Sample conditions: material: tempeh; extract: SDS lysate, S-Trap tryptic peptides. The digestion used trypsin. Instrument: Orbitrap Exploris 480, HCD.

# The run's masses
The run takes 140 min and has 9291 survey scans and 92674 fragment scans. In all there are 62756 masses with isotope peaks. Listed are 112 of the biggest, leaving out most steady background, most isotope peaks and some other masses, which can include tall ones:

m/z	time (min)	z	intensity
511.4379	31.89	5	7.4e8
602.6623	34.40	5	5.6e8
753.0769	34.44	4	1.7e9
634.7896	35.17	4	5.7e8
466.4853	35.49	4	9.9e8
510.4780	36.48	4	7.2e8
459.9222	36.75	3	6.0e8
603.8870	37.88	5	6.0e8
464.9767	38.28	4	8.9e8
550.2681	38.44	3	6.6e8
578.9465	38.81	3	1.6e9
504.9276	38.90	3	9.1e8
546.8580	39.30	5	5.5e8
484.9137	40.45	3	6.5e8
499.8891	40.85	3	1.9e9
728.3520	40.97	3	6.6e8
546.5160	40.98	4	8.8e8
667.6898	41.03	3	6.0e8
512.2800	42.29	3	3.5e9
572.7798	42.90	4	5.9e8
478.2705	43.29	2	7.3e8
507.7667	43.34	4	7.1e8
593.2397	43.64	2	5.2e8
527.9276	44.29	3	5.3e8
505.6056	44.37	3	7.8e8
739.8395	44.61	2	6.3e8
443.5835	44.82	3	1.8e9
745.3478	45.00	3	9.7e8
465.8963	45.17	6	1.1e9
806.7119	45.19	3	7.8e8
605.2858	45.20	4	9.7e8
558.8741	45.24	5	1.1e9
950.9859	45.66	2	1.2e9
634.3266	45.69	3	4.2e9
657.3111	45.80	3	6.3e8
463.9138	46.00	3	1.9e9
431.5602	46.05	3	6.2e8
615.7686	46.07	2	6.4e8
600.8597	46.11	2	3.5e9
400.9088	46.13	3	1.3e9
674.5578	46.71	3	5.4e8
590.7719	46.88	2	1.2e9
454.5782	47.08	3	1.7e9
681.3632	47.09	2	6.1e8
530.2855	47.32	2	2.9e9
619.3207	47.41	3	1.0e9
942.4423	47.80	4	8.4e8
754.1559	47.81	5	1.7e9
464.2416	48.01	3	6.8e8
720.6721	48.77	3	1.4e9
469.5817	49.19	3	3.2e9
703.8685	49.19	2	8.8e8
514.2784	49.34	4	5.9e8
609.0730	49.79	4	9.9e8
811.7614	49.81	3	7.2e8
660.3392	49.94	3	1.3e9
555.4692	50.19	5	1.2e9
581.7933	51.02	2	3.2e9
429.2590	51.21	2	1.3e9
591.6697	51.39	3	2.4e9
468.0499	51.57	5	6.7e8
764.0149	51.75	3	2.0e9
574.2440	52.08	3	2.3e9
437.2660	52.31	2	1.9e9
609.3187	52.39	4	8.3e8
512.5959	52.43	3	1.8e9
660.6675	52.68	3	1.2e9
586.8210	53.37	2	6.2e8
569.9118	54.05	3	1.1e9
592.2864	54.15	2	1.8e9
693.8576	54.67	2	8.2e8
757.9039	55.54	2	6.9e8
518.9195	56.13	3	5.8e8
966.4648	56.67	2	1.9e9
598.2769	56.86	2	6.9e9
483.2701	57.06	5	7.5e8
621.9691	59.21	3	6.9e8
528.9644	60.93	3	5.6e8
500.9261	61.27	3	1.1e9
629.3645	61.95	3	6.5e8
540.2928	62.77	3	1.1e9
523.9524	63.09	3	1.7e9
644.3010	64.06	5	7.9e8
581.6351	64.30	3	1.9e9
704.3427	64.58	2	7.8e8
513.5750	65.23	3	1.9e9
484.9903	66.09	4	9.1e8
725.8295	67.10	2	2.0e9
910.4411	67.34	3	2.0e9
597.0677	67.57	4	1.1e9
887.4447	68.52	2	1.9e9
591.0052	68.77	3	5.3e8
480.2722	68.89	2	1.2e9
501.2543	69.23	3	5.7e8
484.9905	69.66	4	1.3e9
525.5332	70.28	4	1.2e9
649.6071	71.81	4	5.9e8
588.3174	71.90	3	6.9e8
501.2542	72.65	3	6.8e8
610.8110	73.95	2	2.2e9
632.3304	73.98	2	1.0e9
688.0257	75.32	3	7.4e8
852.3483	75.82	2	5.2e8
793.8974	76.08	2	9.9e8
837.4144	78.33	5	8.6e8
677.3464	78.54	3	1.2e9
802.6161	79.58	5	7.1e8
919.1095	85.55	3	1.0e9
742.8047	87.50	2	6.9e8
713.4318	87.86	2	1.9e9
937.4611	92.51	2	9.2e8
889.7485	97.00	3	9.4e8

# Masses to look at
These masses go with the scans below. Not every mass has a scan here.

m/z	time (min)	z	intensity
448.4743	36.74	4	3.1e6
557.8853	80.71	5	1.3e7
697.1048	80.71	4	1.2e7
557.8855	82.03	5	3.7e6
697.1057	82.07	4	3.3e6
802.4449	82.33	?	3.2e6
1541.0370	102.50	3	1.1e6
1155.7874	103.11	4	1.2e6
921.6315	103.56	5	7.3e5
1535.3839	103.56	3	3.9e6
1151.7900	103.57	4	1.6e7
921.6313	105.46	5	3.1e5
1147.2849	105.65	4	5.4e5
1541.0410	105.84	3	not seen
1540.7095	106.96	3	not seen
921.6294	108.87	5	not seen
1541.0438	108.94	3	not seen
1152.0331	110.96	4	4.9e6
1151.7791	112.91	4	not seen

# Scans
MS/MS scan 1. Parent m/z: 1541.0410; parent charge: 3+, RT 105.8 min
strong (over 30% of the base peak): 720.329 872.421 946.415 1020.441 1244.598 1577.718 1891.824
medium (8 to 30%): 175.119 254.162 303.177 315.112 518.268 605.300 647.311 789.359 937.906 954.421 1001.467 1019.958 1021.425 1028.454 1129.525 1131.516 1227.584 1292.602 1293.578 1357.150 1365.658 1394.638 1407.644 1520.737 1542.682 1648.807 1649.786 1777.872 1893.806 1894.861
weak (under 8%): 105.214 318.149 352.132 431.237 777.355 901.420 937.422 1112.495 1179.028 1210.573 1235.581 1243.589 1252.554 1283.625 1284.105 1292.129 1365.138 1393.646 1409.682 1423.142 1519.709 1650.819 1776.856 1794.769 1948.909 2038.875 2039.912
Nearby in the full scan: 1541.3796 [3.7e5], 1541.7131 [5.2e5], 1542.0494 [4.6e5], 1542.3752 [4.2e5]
Proposed peptide: RPSYTN(deam)GPQEIYIQQGN(deam)GIFGM(ox)IFPGC(cam)PSTYQEPQESQQR, secure, 98%
Annotation:
- y1+ +R, 175.119
- y2+ +Q, 303.177
- y3+ +Q, 431.237
- y4+ +S, 518.268
- y5+ +E, 647.311
- y7+ +PQ, 872.421
- y8+ +E, 1001.467
- y9+ +Q, 1129.525
- y10+ +Y, 1292.602
- y11+ +T, 1393.646
- y13+ +PS, 1577.718
- y13++, 789.359
- y15+ +GC(cam), 1794.769
- y16+ +P, 1891.824
- y16++, 946.415
- y17+ +F, 2038.875
- y17++, 1019.958
- y24++, 1394.638
- y25++ +G, 1423.142
- b2+ +RP, 254.162
- b5+ +SYT, 605.300
- b6+ +N(deam), 720.329
- b7+ +G, 777.355
- b10+ +PQE, 1131.516
- b11+ +I, 1244.598
- b12+ +Y, 1407.644
- b13+ +I, 1520.737
- b14+ +Q, 1648.807
- b15+ +Q, 1776.856
- b17+ +GN(deam), 1948.909
- b22++, 1235.581
- b23++ +I, 1292.129
- b24++ +F, 1365.658
- y9-NH3+, 1112.495
- y16-H2O++, 937.422
- y16-NH3++, 937.906
- y27-NH3++, 1542.682
- b11-NH3+, 1227.584
- b23-NH3++, 1283.625
- b24-NH3++, 1357.150
- precursor-CH4SO+++, 1519.709
- int PGC(cam), 315.112
- int GM(ox)I, 318.149
- int FGM(ox), 352.132
- b15+ isotope, 1777.872

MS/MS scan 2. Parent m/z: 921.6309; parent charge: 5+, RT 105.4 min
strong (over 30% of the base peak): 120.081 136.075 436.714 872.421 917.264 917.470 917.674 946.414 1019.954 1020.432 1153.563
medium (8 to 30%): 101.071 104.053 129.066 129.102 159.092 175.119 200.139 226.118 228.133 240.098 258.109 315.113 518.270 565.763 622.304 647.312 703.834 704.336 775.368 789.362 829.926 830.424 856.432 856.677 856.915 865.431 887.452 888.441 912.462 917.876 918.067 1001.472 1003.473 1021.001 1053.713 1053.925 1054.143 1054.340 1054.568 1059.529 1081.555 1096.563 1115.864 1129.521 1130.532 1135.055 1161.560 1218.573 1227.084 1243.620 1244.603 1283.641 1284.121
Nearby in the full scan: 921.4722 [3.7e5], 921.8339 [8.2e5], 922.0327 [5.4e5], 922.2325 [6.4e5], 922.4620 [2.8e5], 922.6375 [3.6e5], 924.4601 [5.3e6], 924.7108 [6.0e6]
Relative to scan 1, this peptide measures about 16.98 Da lighter. Recurring here: scan 1's y1+, y4+, y5+, y7+, y9+, y13++, y16++ and y17++. Shifted by that mass, divided by the ion's charge: that scan's b22++ to 1227.084, b23++ to 1283.641.
Proposed peptide: RPSYTNGPQEIYIQQGN(deam)GIFGMIFPGC(cam)PSTYQEPQESQQR, favoured, 80%
Annotation:
- y1+ +R, 175.119
- y4+ +SQQ, 518.270
- y5+ +E, 647.312
- y6+ +Q, 775.368
- y7+ +P, 872.421
- y7++, 436.714
- y9+ +QE, 1129.521
- y13++, 789.362
- y16++ +PGC(cam), 946.414
- y17++ +F, 1019.954
- b9+, 1001.472
- b10+ +E, 1130.532
- b10++, 565.763
- b11+ +I, 1243.620
- b11++, 622.304
- b12++ +Y, 703.834
- b15++ +IQQ, 888.441
- b19++, 1059.529
- b21++ +FG, 1161.560
- b22++ +M, 1227.084
- b23++ +I, 1283.641
- b22-NH3++, 1218.573
- int PQ, 226.118
- int QE-H2O, 240.098
- int QE, 258.109
- int PGC(cam), 315.113
- immonium Q, 101.071
- immonium M, 104.053
- immonium F, 120.081
- immonium Y, 136.075
- b12++ isotope, 704.336

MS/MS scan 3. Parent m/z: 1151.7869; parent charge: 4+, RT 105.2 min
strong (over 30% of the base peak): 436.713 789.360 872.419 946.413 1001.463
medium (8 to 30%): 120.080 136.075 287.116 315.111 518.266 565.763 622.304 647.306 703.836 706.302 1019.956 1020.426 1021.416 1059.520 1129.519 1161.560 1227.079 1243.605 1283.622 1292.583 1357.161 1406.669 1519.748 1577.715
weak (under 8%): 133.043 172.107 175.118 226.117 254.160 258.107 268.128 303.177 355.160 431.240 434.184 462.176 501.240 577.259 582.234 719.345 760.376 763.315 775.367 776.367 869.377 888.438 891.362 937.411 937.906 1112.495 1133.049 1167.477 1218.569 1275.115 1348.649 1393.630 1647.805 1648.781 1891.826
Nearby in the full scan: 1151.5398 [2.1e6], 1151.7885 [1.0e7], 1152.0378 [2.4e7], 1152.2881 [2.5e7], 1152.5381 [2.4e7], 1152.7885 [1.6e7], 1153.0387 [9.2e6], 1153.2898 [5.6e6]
Compared with scan 1, the neutral mass is about 16.98 Da lighter. Shared peaks include scan 1's y9+, y10+, y11+, y13+, y13++, y16+, y16++ and y17++. Shifted by that mass, divided by the ion's charge: that scan's b22++ to 1227.079, b23++ to 1283.622, b24++ to 1357.161.
Proposed peptide: RPSYTNGPQEIYIQQGN(deam)GIFGMIFPGC(cam)PSTYQEPQESQQR, probable, 90%
Annotation:
- y1+ +R, 175.118
- y2+ +Q, 303.177
- y4+ +SQ, 518.266
- y5+ +E, 647.306
- y6+ +Q, 775.367
- y7+ +P, 872.419
- y7++, 436.713
- y9+ +QE, 1129.519
- y10+ +Y, 1292.583
- y11+ +T, 1393.630
- y13+ +PS, 1577.715
- y13++, 789.360
- y14++ +C(cam), 869.377
- y16+ +PG, 1891.826
- y16++, 946.413
- y17++ +F, 1019.956
- b2+ +RP, 254.160
- b6+, 719.345
- b7+ +G, 776.367
- b9++ +PQ, 501.240
- b10++ +E, 565.763
- b11+ +I, 1243.605
- b11++, 622.304
- b12+ +Y, 1406.669
- b12++, 703.836
- b13+ +I, 1519.748
- b13++, 760.376
- b14+ +Q, 1647.805
- b15++ +Q, 888.438
- b19++, 1059.520
- b20++ +F, 1133.049
- b21++ +G, 1161.560
- b22++ +M, 1227.079
- b23++ +I, 1283.622
- b24++ +F, 1357.161
- y16-H2O++, 937.411
- y16-NH3++, 937.906
- b22-NH3++, 1218.569
- b23-NH3++, 1275.115
- b24-NH3++, 1348.649
- int PQ, 226.117
- int QE, 258.107
- int PGC(cam), 315.111
- int PQE, 355.160
- int FPGC(cam), 462.176
- int PSTYQ, 577.259
- int PSTYQE, 706.302
- immonium F, 120.080
- immonium C(cam), 133.043
- immonium Y, 136.075

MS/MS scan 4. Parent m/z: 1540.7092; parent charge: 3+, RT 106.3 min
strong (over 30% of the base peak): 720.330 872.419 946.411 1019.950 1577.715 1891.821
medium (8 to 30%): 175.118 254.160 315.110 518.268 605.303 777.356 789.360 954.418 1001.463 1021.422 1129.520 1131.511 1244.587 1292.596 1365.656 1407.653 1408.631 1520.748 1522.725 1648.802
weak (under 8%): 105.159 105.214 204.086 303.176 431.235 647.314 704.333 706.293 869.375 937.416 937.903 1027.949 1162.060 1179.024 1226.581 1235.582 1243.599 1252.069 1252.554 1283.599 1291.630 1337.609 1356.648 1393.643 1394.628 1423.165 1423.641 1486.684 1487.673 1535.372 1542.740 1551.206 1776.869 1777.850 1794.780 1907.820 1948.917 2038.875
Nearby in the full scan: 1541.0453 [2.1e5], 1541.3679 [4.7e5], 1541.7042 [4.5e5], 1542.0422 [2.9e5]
Against scan 1, this peptide measures about 1.00 Da lighter. The peaks in common include scan 1's y11+, y13+, y13++, y15+, y16+, y16++, y17+ and y17++. Shifted by that mass, divided by the ion's charge: that scan's b23++ to 1291.630.
Proposed peptide: RPSYTN(deam)GPQEIYIQQGNGIFGM(ox)IFPGC(cam)PSTYQEPQESQQR, secure, 98%
Annotation:
- y1+ +R, 175.118
- y2+ +Q, 303.176
- y3+ +Q, 431.235
- y4+ +S, 518.268
- y5+ +E, 647.314
- y7+ +PQ, 872.419
- y8+ +E, 1001.463
- y9+ +Q, 1129.520
- y10+ +Y, 1292.596
- y11+ +T, 1393.643
- y13+ +PS, 1577.715
- y13++, 789.360
- y14++ +C(cam), 869.375
- y15+ +G, 1794.780
- y16+ +P, 1891.821
- y16++, 946.411
- y17+ +F, 2038.875
- y17++, 1019.950
- y21++, 1252.069
- y26++, 1486.684
- b2+ +RP, 254.160
- b5+ +SYT, 605.303
- b6+ +N(deam), 720.330
- b7+ +G, 777.356
- b10+ +PQE, 1131.511
- b11+ +I, 1244.587
- b12+ +Y, 1407.653
- b12++, 704.333
- b13+ +I, 1520.748
- b14+ +Q, 1648.802
- b15+ +Q, 1776.869
- b23++, 1291.630
- y16-H2O++, 937.416
- y16-NH3++, 937.903
- b11-H2O+, 1226.581
- b24-NH3++, 1356.648
- int PGC(cam), 315.110

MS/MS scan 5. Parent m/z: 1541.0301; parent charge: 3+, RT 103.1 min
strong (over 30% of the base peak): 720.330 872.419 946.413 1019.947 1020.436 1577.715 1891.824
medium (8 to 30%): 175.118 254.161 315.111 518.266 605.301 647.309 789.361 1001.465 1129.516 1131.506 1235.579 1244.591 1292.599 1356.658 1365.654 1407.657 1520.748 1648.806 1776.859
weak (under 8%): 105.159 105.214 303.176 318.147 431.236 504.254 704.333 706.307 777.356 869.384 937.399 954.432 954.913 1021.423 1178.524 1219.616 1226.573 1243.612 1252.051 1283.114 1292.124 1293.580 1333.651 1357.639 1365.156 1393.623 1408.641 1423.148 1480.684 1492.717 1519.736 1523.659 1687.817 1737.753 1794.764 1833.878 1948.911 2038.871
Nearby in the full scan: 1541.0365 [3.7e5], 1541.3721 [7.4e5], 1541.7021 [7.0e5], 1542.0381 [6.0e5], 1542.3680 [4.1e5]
The same precursor as scan 1, but 3 min earlier. Recurring here: scan 1's y13+, y13++, y15+, y16+, y16++, y17+, y17++ and y25++.
Proposed peptide: RPSYTN(deam)GPQEIYIQQGN(deam)GIFGM(ox)IFPGC(cam)PSTYQEPQESQQR, secure, 99%
Annotation:
- y1+ +R, 175.118
- y2+ +Q, 303.176
- y3+ +Q, 431.236
- y4+ +S, 518.266
- y5+ +E, 647.309
- y7+ +PQ, 872.419
- y8+ +E, 1001.465
- y9+ +Q, 1129.516
- y10+ +Y, 1292.599
- y11+ +T, 1393.623
- y12+ +S, 1480.684
- y13+ +P, 1577.715
- y13++, 789.361
- y14+ +C(cam), 1737.753
- y14++, 869.384
- y15+ +G, 1794.764
- y16+ +P, 1891.824
- y16++, 946.413
- y17+ +F, 2038.871
- y17++, 1019.947
- y20++ +GM(ox)I, 1178.524
- y21++ +F, 1252.051
- y25++, 1423.148
- b2+ +RP, 254.161
- b4+ +SY, 504.254
- b5+ +T, 605.301
- b6+ +N(deam), 720.330
- b7+ +G, 777.356
- b10+ +PQE, 1131.506
- b11+ +I, 1244.591
- b12+ +Y, 1407.657
- b12++, 704.333
- b13+ +I, 1520.748
- b14+ +Q, 1648.806
- b15+ +Q, 1776.859
- b16+ +G, 1833.878
- b17+ +N(deam), 1948.911
- b22++, 1235.579
- b23++ +I, 1292.124
- b24++ +F, 1365.654
- y16-H2O++, 937.399
- b11-H2O+, 1226.573
- b23-H2O++, 1283.114
- b24-H2O++, 1356.658
- int PGC(cam), 315.111
- int GM(ox)I, 318.147
- int PSTYQE, 706.307

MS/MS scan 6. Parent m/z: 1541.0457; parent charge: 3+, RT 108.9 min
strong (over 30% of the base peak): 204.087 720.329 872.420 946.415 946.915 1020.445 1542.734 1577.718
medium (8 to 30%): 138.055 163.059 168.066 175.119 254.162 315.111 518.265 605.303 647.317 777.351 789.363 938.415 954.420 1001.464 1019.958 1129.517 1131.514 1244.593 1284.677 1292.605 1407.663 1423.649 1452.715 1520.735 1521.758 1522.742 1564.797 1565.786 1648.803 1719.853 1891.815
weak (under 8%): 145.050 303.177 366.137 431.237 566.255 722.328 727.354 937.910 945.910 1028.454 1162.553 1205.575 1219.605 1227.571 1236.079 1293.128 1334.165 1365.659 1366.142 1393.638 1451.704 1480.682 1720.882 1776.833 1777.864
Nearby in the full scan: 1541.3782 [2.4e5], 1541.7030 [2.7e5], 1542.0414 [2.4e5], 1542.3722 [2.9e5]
The same precursor as scan 1, but 3 min later. The peaks in common include that scan's y9+, y10+, y11+, y13+, y13++, y16+, y16++ and y17++.
Proposed peptide: RPSYTN(deam)GPQEIYIQQGN(deam)GIFGM(ox)IFPGC(cam)PSTYQEPQESQQR, uncertain, 60% / RPSYTN(deam)GPQEIYIQQGNGIFGM(ox)IFPGC(cam)PSTYQEPQESQQR at M+1, outside chance, 30%
Annotation, assuming the first:
- y1+ +R, 175.119
- y2+ +Q, 303.177
- y3+ +Q, 431.237
- y4+ +S, 518.265
- y5+ +E, 647.317
- y7+ +PQ, 872.420
- y8+ +E, 1001.464
- y9+ +Q, 1129.517
- y10+ +Y, 1292.605
- y11+ +T, 1393.638
- y12+ +S, 1480.682
- y13+ +P, 1577.718
- y13++, 789.363
- y16+ +PGC(cam), 1891.815
- y16++, 946.415
- y17++ +F, 1019.958
- b2+ +RP, 254.162
- b5+ +SYT, 605.303
- b6+ +N(deam), 720.329
- b7+ +G, 777.351
- b10+ +PQE, 1131.514
- b10++, 566.255
- b11+ +I, 1244.593
- b12+ +Y, 1407.663
- b13+ +I, 1520.735
- b14+ +Q, 1648.803
- b15+ +Q, 1776.833
- b24++, 1365.659
- y16-NH3++, 937.910
- b11-NH3+, 1227.571
- int PGC(cam), 315.111
- y16-NH3++ isotope, 938.415
- y16++ isotope, 946.915

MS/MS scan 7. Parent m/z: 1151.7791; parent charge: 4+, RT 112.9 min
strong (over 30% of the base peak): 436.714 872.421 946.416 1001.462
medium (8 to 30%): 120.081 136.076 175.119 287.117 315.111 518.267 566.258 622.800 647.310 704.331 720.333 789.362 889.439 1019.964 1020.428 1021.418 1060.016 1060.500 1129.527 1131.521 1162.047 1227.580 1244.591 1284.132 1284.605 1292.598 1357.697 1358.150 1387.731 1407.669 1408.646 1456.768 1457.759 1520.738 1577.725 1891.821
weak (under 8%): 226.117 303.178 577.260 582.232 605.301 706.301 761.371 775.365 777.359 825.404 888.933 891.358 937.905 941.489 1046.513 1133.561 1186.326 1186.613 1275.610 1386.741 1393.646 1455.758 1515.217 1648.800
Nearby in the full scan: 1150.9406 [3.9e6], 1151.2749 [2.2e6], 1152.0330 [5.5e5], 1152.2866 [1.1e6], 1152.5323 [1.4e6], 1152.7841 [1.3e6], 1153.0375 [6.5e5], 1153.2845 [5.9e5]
Same precursor as scan 3, but 8 min later. A modification may sit on another residue here, which would move the fragments between the two sites. Shared peaks include that scan's y9+, y10+, y11+, y13+, y13++, y16+, y16++ and y17++.
Proposed peptide: RPSYTN(deam)GPQEIYIQQGNGIFGMIFPGC(cam)PSTYQEPQESQQR, secure, 98%
Annotation:
- y1+ +R, 175.119
- y2+ +Q, 303.178
- y4+ +SQ, 518.267
- y5+ +E, 647.310
- y6+ +Q, 775.365
- y7+ +P, 872.421
- y7++, 436.714
- y8+ +E, 1001.462
- y9+ +Q, 1129.527
- y10+ +Y, 1292.598
- y11+ +T, 1393.646
- y13+ +PS, 1577.725
- y13++, 789.362
- y16+ +PGC(cam), 1891.821
- y16++, 946.416
- y17++ +F, 1019.964
- b5+, 605.301
- b6+ +N(deam), 720.333
- b7+ +G, 777.359
- b10+ +PQE, 1131.521
- b10++, 566.258
- b11+ +I, 1244.591
- b11++, 622.800
- b12+ +Y, 1407.669
- b12++, 704.331
- b13+ +I, 1520.738
- b14+ +Q, 1648.800
- b15++ +Q, 888.933
- y16-NH3++, 937.905
- b11-NH3+, 1227.580
- int PQ, 226.117
- int PGC(cam), 315.111
- int PSTYQ, 577.260
- int PSTYQE, 706.301
- immonium F, 120.081
- immonium Y, 136.076
- b15++ isotope, 889.439

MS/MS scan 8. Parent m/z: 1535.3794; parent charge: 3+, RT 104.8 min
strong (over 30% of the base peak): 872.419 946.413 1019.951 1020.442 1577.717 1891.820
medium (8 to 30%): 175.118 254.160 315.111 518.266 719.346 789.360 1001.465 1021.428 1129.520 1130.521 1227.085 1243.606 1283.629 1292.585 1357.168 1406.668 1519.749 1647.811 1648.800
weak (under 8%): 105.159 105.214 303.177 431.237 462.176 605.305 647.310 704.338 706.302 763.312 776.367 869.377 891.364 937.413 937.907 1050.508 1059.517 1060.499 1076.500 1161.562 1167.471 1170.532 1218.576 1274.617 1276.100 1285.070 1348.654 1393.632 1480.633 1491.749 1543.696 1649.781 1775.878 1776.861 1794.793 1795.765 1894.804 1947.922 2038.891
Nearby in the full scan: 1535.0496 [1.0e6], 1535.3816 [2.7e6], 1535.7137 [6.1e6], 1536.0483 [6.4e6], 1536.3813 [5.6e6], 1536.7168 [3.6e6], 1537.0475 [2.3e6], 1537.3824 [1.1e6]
The same neutral mass as scan 3, at another charge and at about the same time. The peaks in common include that scan's y10+, y11+, y13+, y13++, y14++, y16+, y16++ and y17++.
Proposed peptide: RPSYTNGPQEIYIQQGN(deam)GIFGMIFPGC(cam)PSTYQEPQESQQR, probable, 85% / RPSYTNGPQEIYIQQ(deam)GNGIFGMIFPGC(cam)PSTYQEPQESQQR, outside chance, 5%
Localization is not certain.
Annotation, assuming the first:
- y1+ +R, 175.118
- y2+ +Q, 303.177
- y3+ +Q, 431.237
- y4+ +S, 518.266
- y5+ +E, 647.310
- y7+ +PQ, 872.419
- y9+ +QE, 1129.520
- y10+ +Y, 1292.585
- y11+ +T, 1393.632
- y13+ +PS, 1577.717
- y13++, 789.360
- y14++ +C(cam), 869.377
- y16+ +PG, 1891.820
- y16++, 946.413
- y17+ +F, 2038.891
- y17++, 1019.951
- y18++ +I, 1076.500
- y20++ +GM, 1170.532
- b2+ +RP, 254.160
- b5+ +SYT, 605.305
- b6+ +N, 719.346
- b7+ +G, 776.367
- b10+ +PQE, 1130.521
- b11+ +I, 1243.606
- b12+ +Y, 1406.668
- b13+ +I, 1519.749
- b14+ +Q, 1647.811
- b15+ +Q, 1775.878
- b17+ +GN(deam), 1947.922
- b19++ +GI, 1059.517
- b21++ +FG, 1161.562
- b22++ +M, 1227.085
- b23++ +I, 1283.629
- b24++ +F, 1357.168
- y16-H2O++, 937.413
- y16-NH3++, 937.907
- b19-H2O++, 1050.508
- b22-NH3++, 1218.576
- b23-H2O++, 1274.617
- b24-NH3++, 1348.654
- a13+, 1491.749
- int PGC(cam), 315.111
- int PSTYQE, 706.302
- b14+ isotope, 1648.800

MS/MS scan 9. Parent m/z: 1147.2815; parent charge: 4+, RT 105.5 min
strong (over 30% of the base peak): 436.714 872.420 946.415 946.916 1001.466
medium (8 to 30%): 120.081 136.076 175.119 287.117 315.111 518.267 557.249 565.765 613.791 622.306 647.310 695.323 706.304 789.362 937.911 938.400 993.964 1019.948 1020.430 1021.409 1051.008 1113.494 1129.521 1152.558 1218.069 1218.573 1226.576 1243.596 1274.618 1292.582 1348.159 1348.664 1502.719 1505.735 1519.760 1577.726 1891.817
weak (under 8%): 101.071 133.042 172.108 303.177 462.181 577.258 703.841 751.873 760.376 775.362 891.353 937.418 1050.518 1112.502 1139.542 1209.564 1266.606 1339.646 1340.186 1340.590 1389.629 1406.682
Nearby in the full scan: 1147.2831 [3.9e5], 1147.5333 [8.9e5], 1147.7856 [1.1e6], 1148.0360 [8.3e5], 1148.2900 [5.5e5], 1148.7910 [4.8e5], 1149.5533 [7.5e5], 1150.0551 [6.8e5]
Proposed peptide: unknown

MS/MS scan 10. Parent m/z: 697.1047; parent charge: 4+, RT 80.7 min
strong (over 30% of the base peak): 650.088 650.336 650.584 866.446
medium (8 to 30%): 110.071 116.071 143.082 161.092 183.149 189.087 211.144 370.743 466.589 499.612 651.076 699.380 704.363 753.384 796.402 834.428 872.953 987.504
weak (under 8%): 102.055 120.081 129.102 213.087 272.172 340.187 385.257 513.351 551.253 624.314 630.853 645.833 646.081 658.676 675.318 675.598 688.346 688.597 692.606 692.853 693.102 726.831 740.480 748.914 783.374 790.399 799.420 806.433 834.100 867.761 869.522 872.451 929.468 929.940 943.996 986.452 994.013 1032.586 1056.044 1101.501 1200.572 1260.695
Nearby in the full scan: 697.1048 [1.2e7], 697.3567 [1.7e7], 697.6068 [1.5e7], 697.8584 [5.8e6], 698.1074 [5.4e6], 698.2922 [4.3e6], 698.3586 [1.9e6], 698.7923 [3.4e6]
Proposed peptide: STPIEFHSFQDVHDLYEGGIKLPR, secure, 99%
Annotation:
- y2+ +PR, 272.172
- y3+ +L, 385.257
- y4+ +K, 513.351
- y7+ +GGI, 740.480
- y7++, 370.743
- y8+ +E, 869.522
- y9+ +Y, 1032.586
- y11+ +DL, 1260.695
- y11++, 630.853
- y12++ +H, 699.380
- y12+++, 466.589
- y13++ +V, 748.914
- y13+++, 499.612
- y14++ +D, 806.433
- y16++ +FQ, 943.996
- y17++ +S, 987.504
- y17+++, 658.676
- y18++ +H, 1056.044
- y18+++, 704.363
- y19+++ +F, 753.384
- y20+++ +E, 796.402
- y21+++ +I, 834.100
- y22+++ +P, 866.446
- y22++++, 650.088
- b2+ +ST, 189.087
- a2+, 161.092
- precursor-H2O++++, 692.606
- precursor-NH3++++, 692.853
- int PIE, 340.187
- int PIEFH, 624.314
- immonium E, 102.055
- immonium H, 110.071
- immonium F, 120.081
- y22++++ isotope, 650.336
- y22++++ 2nd isotope, 650.584
- precursor-NH3++++ isotope, 693.102
- y21+++ isotope, 834.428

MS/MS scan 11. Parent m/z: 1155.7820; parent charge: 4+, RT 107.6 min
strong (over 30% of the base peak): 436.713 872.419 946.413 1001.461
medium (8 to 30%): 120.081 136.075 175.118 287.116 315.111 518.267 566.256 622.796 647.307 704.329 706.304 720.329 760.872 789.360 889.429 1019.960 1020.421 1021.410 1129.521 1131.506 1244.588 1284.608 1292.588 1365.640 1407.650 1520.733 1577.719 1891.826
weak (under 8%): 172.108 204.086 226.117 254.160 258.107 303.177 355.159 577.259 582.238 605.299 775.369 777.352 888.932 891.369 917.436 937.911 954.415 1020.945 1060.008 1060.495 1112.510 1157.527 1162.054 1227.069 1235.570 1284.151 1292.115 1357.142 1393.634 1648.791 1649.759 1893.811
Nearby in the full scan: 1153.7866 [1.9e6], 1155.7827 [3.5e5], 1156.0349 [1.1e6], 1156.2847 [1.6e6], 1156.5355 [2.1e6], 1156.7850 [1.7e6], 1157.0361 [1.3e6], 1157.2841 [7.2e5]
Same neutral mass as scan 4, in a different charge state. Recurring here: that scan's y8+, y9+, y10+, y11+, y13+, y13++, y16+ and y16++.
Proposed peptide: RPSYTN(deam)GPQEIYIQQGNGIFGM(ox)IFPGC(cam)PSTYQEPQESQQR, probable, 90% / RPSYTN(deam)GPQEIYIQQGNGIFGMIFP(ox)GC(cam)PSTYQEPQESQQR, outside chance, 10%
Localization is not certain.
Annotation, assuming the first:
- y1+ +R, 175.118
- y2+ +Q, 303.177
- y4+ +SQ, 518.267
- y5+ +E, 647.307
- y6+ +Q, 775.369
- y7+ +P, 872.419
- y7++, 436.713
- y8+ +E, 1001.461
- y9+ +Q, 1129.521
- y10+ +Y, 1292.588
- y11+ +T, 1393.634
- y13+ +PS, 1577.719
- y13++, 789.360
- y16+ +PGC(cam), 1891.826
- y16++, 946.413
- b2+ +RP, 254.160
- b5+ +SYT, 605.299
- b6+ +N(deam), 720.329
- b7+ +G, 777.352
- b10+ +PQE, 1131.506
- b10++, 566.256
- b11+ +I, 1244.588
- b11++, 622.796
- b12+ +Y, 1407.650
- b12++, 704.329
- b13+ +I, 1520.733
- b13++, 760.872
- b14+ +Q, 1648.791
- b15++ +Q, 888.932
- b16++ +G, 917.436
- int PQ, 226.117
- int QE, 258.107
- int PGC(cam), 315.111
- int PQE, 355.159
- int PSTYQ, 577.259
- int PSTYQE, 706.304
- immonium F, 120.081
- immonium Y, 136.075
- b15++ isotope, 889.429

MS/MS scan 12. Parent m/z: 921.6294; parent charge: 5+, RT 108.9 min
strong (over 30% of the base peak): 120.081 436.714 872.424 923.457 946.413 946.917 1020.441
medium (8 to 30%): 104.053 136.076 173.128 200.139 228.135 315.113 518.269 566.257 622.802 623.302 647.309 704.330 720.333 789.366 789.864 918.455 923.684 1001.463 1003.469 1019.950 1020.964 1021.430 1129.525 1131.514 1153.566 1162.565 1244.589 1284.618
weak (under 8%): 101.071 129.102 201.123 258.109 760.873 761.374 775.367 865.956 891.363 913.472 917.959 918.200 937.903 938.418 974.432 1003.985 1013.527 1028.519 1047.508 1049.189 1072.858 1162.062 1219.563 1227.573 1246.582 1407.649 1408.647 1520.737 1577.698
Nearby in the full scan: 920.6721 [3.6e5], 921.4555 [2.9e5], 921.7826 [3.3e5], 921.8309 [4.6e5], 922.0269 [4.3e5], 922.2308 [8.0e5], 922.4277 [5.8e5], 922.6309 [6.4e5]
Same neutral mass as scan 8, in a different charge state, but 4 min later. A modification may sit on another residue here, which would move the fragments between the two sites. The peaks in common include scan 8's y4+, y5+, y7+, y9+, y13+, y13++, y16++ and y17++.
Proposed peptide: RPSYTN(deam)GPQEIYIQQGNGIFGMIFPGC(cam)PSTYQEPQESQQR, favoured, 80%
Annotation:
- y4+, 518.269
- y5+ +E, 647.309
- y6+ +Q, 775.367
- y7+ +P, 872.424
- y7++, 436.714
- y8+ +E, 1001.463
- y9+ +Q, 1129.525
- y13+, 1577.698
- y13++, 789.366
- y16++ +PGC(cam), 946.413
- y17++ +F, 1019.950
- b6+, 720.333
- b10+, 1131.514
- b10++, 566.257
- b11+ +I, 1244.589
- b11++, 622.802
- b12+ +Y, 1407.649
- b12++, 704.330
- b13+ +I, 1520.737
- b13++, 760.873
- y16-NH3++, 937.903
- b11-NH3+, 1227.573
- int QE, 258.109
- int PGC(cam), 315.113
- immonium Q, 101.071
- immonium M, 104.053
- immonium F, 120.081
- immonium Y, 136.076
- b11++ isotope, 623.302
- b13++ isotope, 761.374
- y13++ isotope, 789.864
- y16++ isotope, 946.917
- b12+ isotope, 1408.647

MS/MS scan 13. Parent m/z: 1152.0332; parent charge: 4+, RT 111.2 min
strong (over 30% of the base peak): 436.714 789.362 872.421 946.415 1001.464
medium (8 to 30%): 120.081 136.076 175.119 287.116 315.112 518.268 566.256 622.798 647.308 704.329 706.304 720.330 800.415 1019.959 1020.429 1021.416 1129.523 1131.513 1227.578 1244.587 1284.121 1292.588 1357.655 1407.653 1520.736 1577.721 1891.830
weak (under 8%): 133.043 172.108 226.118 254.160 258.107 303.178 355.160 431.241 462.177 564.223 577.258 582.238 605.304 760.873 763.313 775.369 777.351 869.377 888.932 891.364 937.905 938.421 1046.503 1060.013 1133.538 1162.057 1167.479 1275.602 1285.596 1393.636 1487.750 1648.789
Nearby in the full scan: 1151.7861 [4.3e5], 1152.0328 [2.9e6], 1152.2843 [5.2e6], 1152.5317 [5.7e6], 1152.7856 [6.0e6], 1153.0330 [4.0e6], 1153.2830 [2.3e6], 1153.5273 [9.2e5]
Against scan 3, the neutral mass is about 0.99 Da heavier. Recurring here: that scan's y10+, y11+, y13+, y13++, y14++, y16+, y16++ and y17++. Shifted by that mass, divided by the ion's charge: scan 3's b6+ to 720.330, b7+ to 777.351, b10++ to 566.256, b11+ to 1244.587, b11++ to 622.798.
Proposed peptide: RPSYTN(deam)GPQEIYIQQGN(deam)GIFGMIFPGC(cam)PSTYQEPQESQQR, secure, 98%
Annotation:
- y1+ +R, 175.119
- y2+ +Q, 303.178
- y3+ +Q, 431.241
- y4+ +S, 518.268
- y5+ +E, 647.308
- y6+ +Q, 775.369
- y7+ +P, 872.421
- y7++, 436.714
- y8+ +E, 1001.464
- y9+ +Q, 1129.523
- y10+ +Y, 1292.588
- y11+ +T, 1393.636
- y13+ +PS, 1577.721
- y13++, 789.362
- y14++ +C(cam), 869.377
- y16+ +PG, 1891.830
- y16++, 946.415
- y17++ +F, 1019.959
- b2+ +RP, 254.160
- b5+ +SYT, 605.304
- b6+ +N(deam), 720.330
- b7+ +G, 777.351
- b10+ +PQE, 1131.513
- b10++, 566.256
- b11+ +I, 1244.587
- b11++, 622.798
- b12+ +Y, 1407.653
- b12++, 704.329
- b13+ +I, 1520.736
- b13++, 760.873
- b14+ +Q, 1648.789
- b15++ +Q, 888.932
- b19++, 1060.013
- b20++ +F, 1133.538
- b21++ +G, 1162.057
- b22++ +M, 1227.578
- b23++ +I, 1284.121
- b24++ +F, 1357.655
- y16-NH3++, 937.905
- b23-NH3++, 1275.602
- int PQ, 226.118
- int QE, 258.107
- int PGC(cam), 315.112
- int PQE, 355.160
- int FPGC(cam), 462.177
- int PSTYQ, 577.258
- int PSTYQE, 706.304
- immonium F, 120.081
- immonium C(cam), 133.043
- immonium Y, 136.076

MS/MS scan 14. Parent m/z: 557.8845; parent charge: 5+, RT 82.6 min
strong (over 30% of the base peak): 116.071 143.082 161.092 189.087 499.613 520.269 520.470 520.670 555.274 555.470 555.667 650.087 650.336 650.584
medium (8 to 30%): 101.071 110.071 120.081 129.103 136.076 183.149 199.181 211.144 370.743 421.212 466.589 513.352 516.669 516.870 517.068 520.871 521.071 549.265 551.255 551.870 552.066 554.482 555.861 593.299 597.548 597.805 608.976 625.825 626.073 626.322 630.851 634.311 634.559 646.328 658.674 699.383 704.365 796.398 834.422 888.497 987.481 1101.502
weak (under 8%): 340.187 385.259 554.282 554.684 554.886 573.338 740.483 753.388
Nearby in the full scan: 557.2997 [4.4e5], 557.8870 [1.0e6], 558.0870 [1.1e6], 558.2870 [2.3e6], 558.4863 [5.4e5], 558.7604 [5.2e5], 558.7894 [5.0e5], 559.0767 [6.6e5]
Same neutral mass as scan 10, in a different charge state, but 2 min later. Recurring here: that scan's y11++, y12++, y12+++, y13+++, y17+++, y18+++, y19+++ and y20+++.
Proposed peptide: STPIEFHSFQDVHDLYEGGIKLPR, secure, 99%
Annotation:
- y3+ +LPR, 385.259
- y4+ +K, 513.352
- y7+ +GGI, 740.483
- y7++, 370.743
- y10++ +LYE, 573.338
- y11++ +D, 630.851
- y12++ +H, 699.383
- y12+++, 466.589
- y13+++ +V, 499.613
- y17+++, 658.674
- y18+++ +H, 704.365
- y19+++ +F, 753.388
- y20+++ +E, 796.398
- y22^5 +PI, 520.269
- b2+ +ST, 189.087
- a2+, 161.092
- precursor-H2O^5, 554.282
- precursor-NH3^5, 554.482
- int PIE, 340.187
- immonium Q, 101.071
- immonium H, 110.071
- immonium F, 120.081
- immonium Y, 136.076
- y22^5 isotope, 520.470
- y22^5 2nd isotope, 520.670
- y22^5 3rd isotope, 520.871
- precursor-NH3^5 isotope, 554.684
- precursor-NH3^5 2nd isotope, 554.886

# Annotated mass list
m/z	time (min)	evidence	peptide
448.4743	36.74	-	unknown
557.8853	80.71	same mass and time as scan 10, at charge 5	STPIEFHSFQDVHDLYEGGIKLPR
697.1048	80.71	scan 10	STPIEFHSFQDVHDLYEGGIKLPR
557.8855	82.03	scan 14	STPIEFHSFQDVHDLYEGGIKLPR
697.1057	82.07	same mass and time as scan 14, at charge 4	STPIEFHSFQDVHDLYEGGIKLPR
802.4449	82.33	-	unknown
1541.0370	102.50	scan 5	RPSYTN(deam)GPQEIYIQQGN(deam)GIFGM(ox)IFPGC(cam)PSTYQEPQESQQR
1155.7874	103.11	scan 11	RPSYTN(deam)GPQEIYIQQGNGIFGM(ox)IFPGC(cam)PSTYQEPQESQQR (site uncertain)
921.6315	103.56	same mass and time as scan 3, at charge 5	RPSYTNGPQEIYIQQGN(deam)GIFGMIFPGC(cam)PSTYQEPQESQQR
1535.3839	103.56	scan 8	RPSYTNGPQEIYIQQGN(deam)GIFGMIFPGC(cam)PSTYQEPQESQQR (site uncertain)
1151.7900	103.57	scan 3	RPSYTNGPQEIYIQQGN(deam)GIFGMIFPGC(cam)PSTYQEPQESQQR
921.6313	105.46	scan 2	RPSYTNGPQEIYIQQGN(deam)GIFGMIFPGC(cam)PSTYQEPQESQQR (uncertain)
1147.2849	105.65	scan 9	unknown
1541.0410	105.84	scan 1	RPSYTN(deam)GPQEIYIQQGN(deam)GIFGM(ox)IFPGC(cam)PSTYQEPQESQQR
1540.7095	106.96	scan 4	RPSYTN(deam)GPQEIYIQQGNGIFGM(ox)IFPGC(cam)PSTYQEPQESQQR
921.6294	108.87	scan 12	RPSYTN(deam)GPQEIYIQQGNGIFGMIFPGC(cam)PSTYQEPQESQQR (uncertain)
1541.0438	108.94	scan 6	RPSYTN(deam)GPQEIYIQQGN(deam)GIFGM(ox)IFPGC(cam)PSTYQEPQESQQR (modification uncertain)
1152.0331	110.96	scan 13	RPSYTN(deam)GPQEIYIQQGN(deam)GIFGMIFPGC(cam)PSTYQEPQESQQR
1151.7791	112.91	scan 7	RPSYTN(deam)GPQEIYIQQGNGIFGMIFPGC(cam)PSTYQEPQESQQR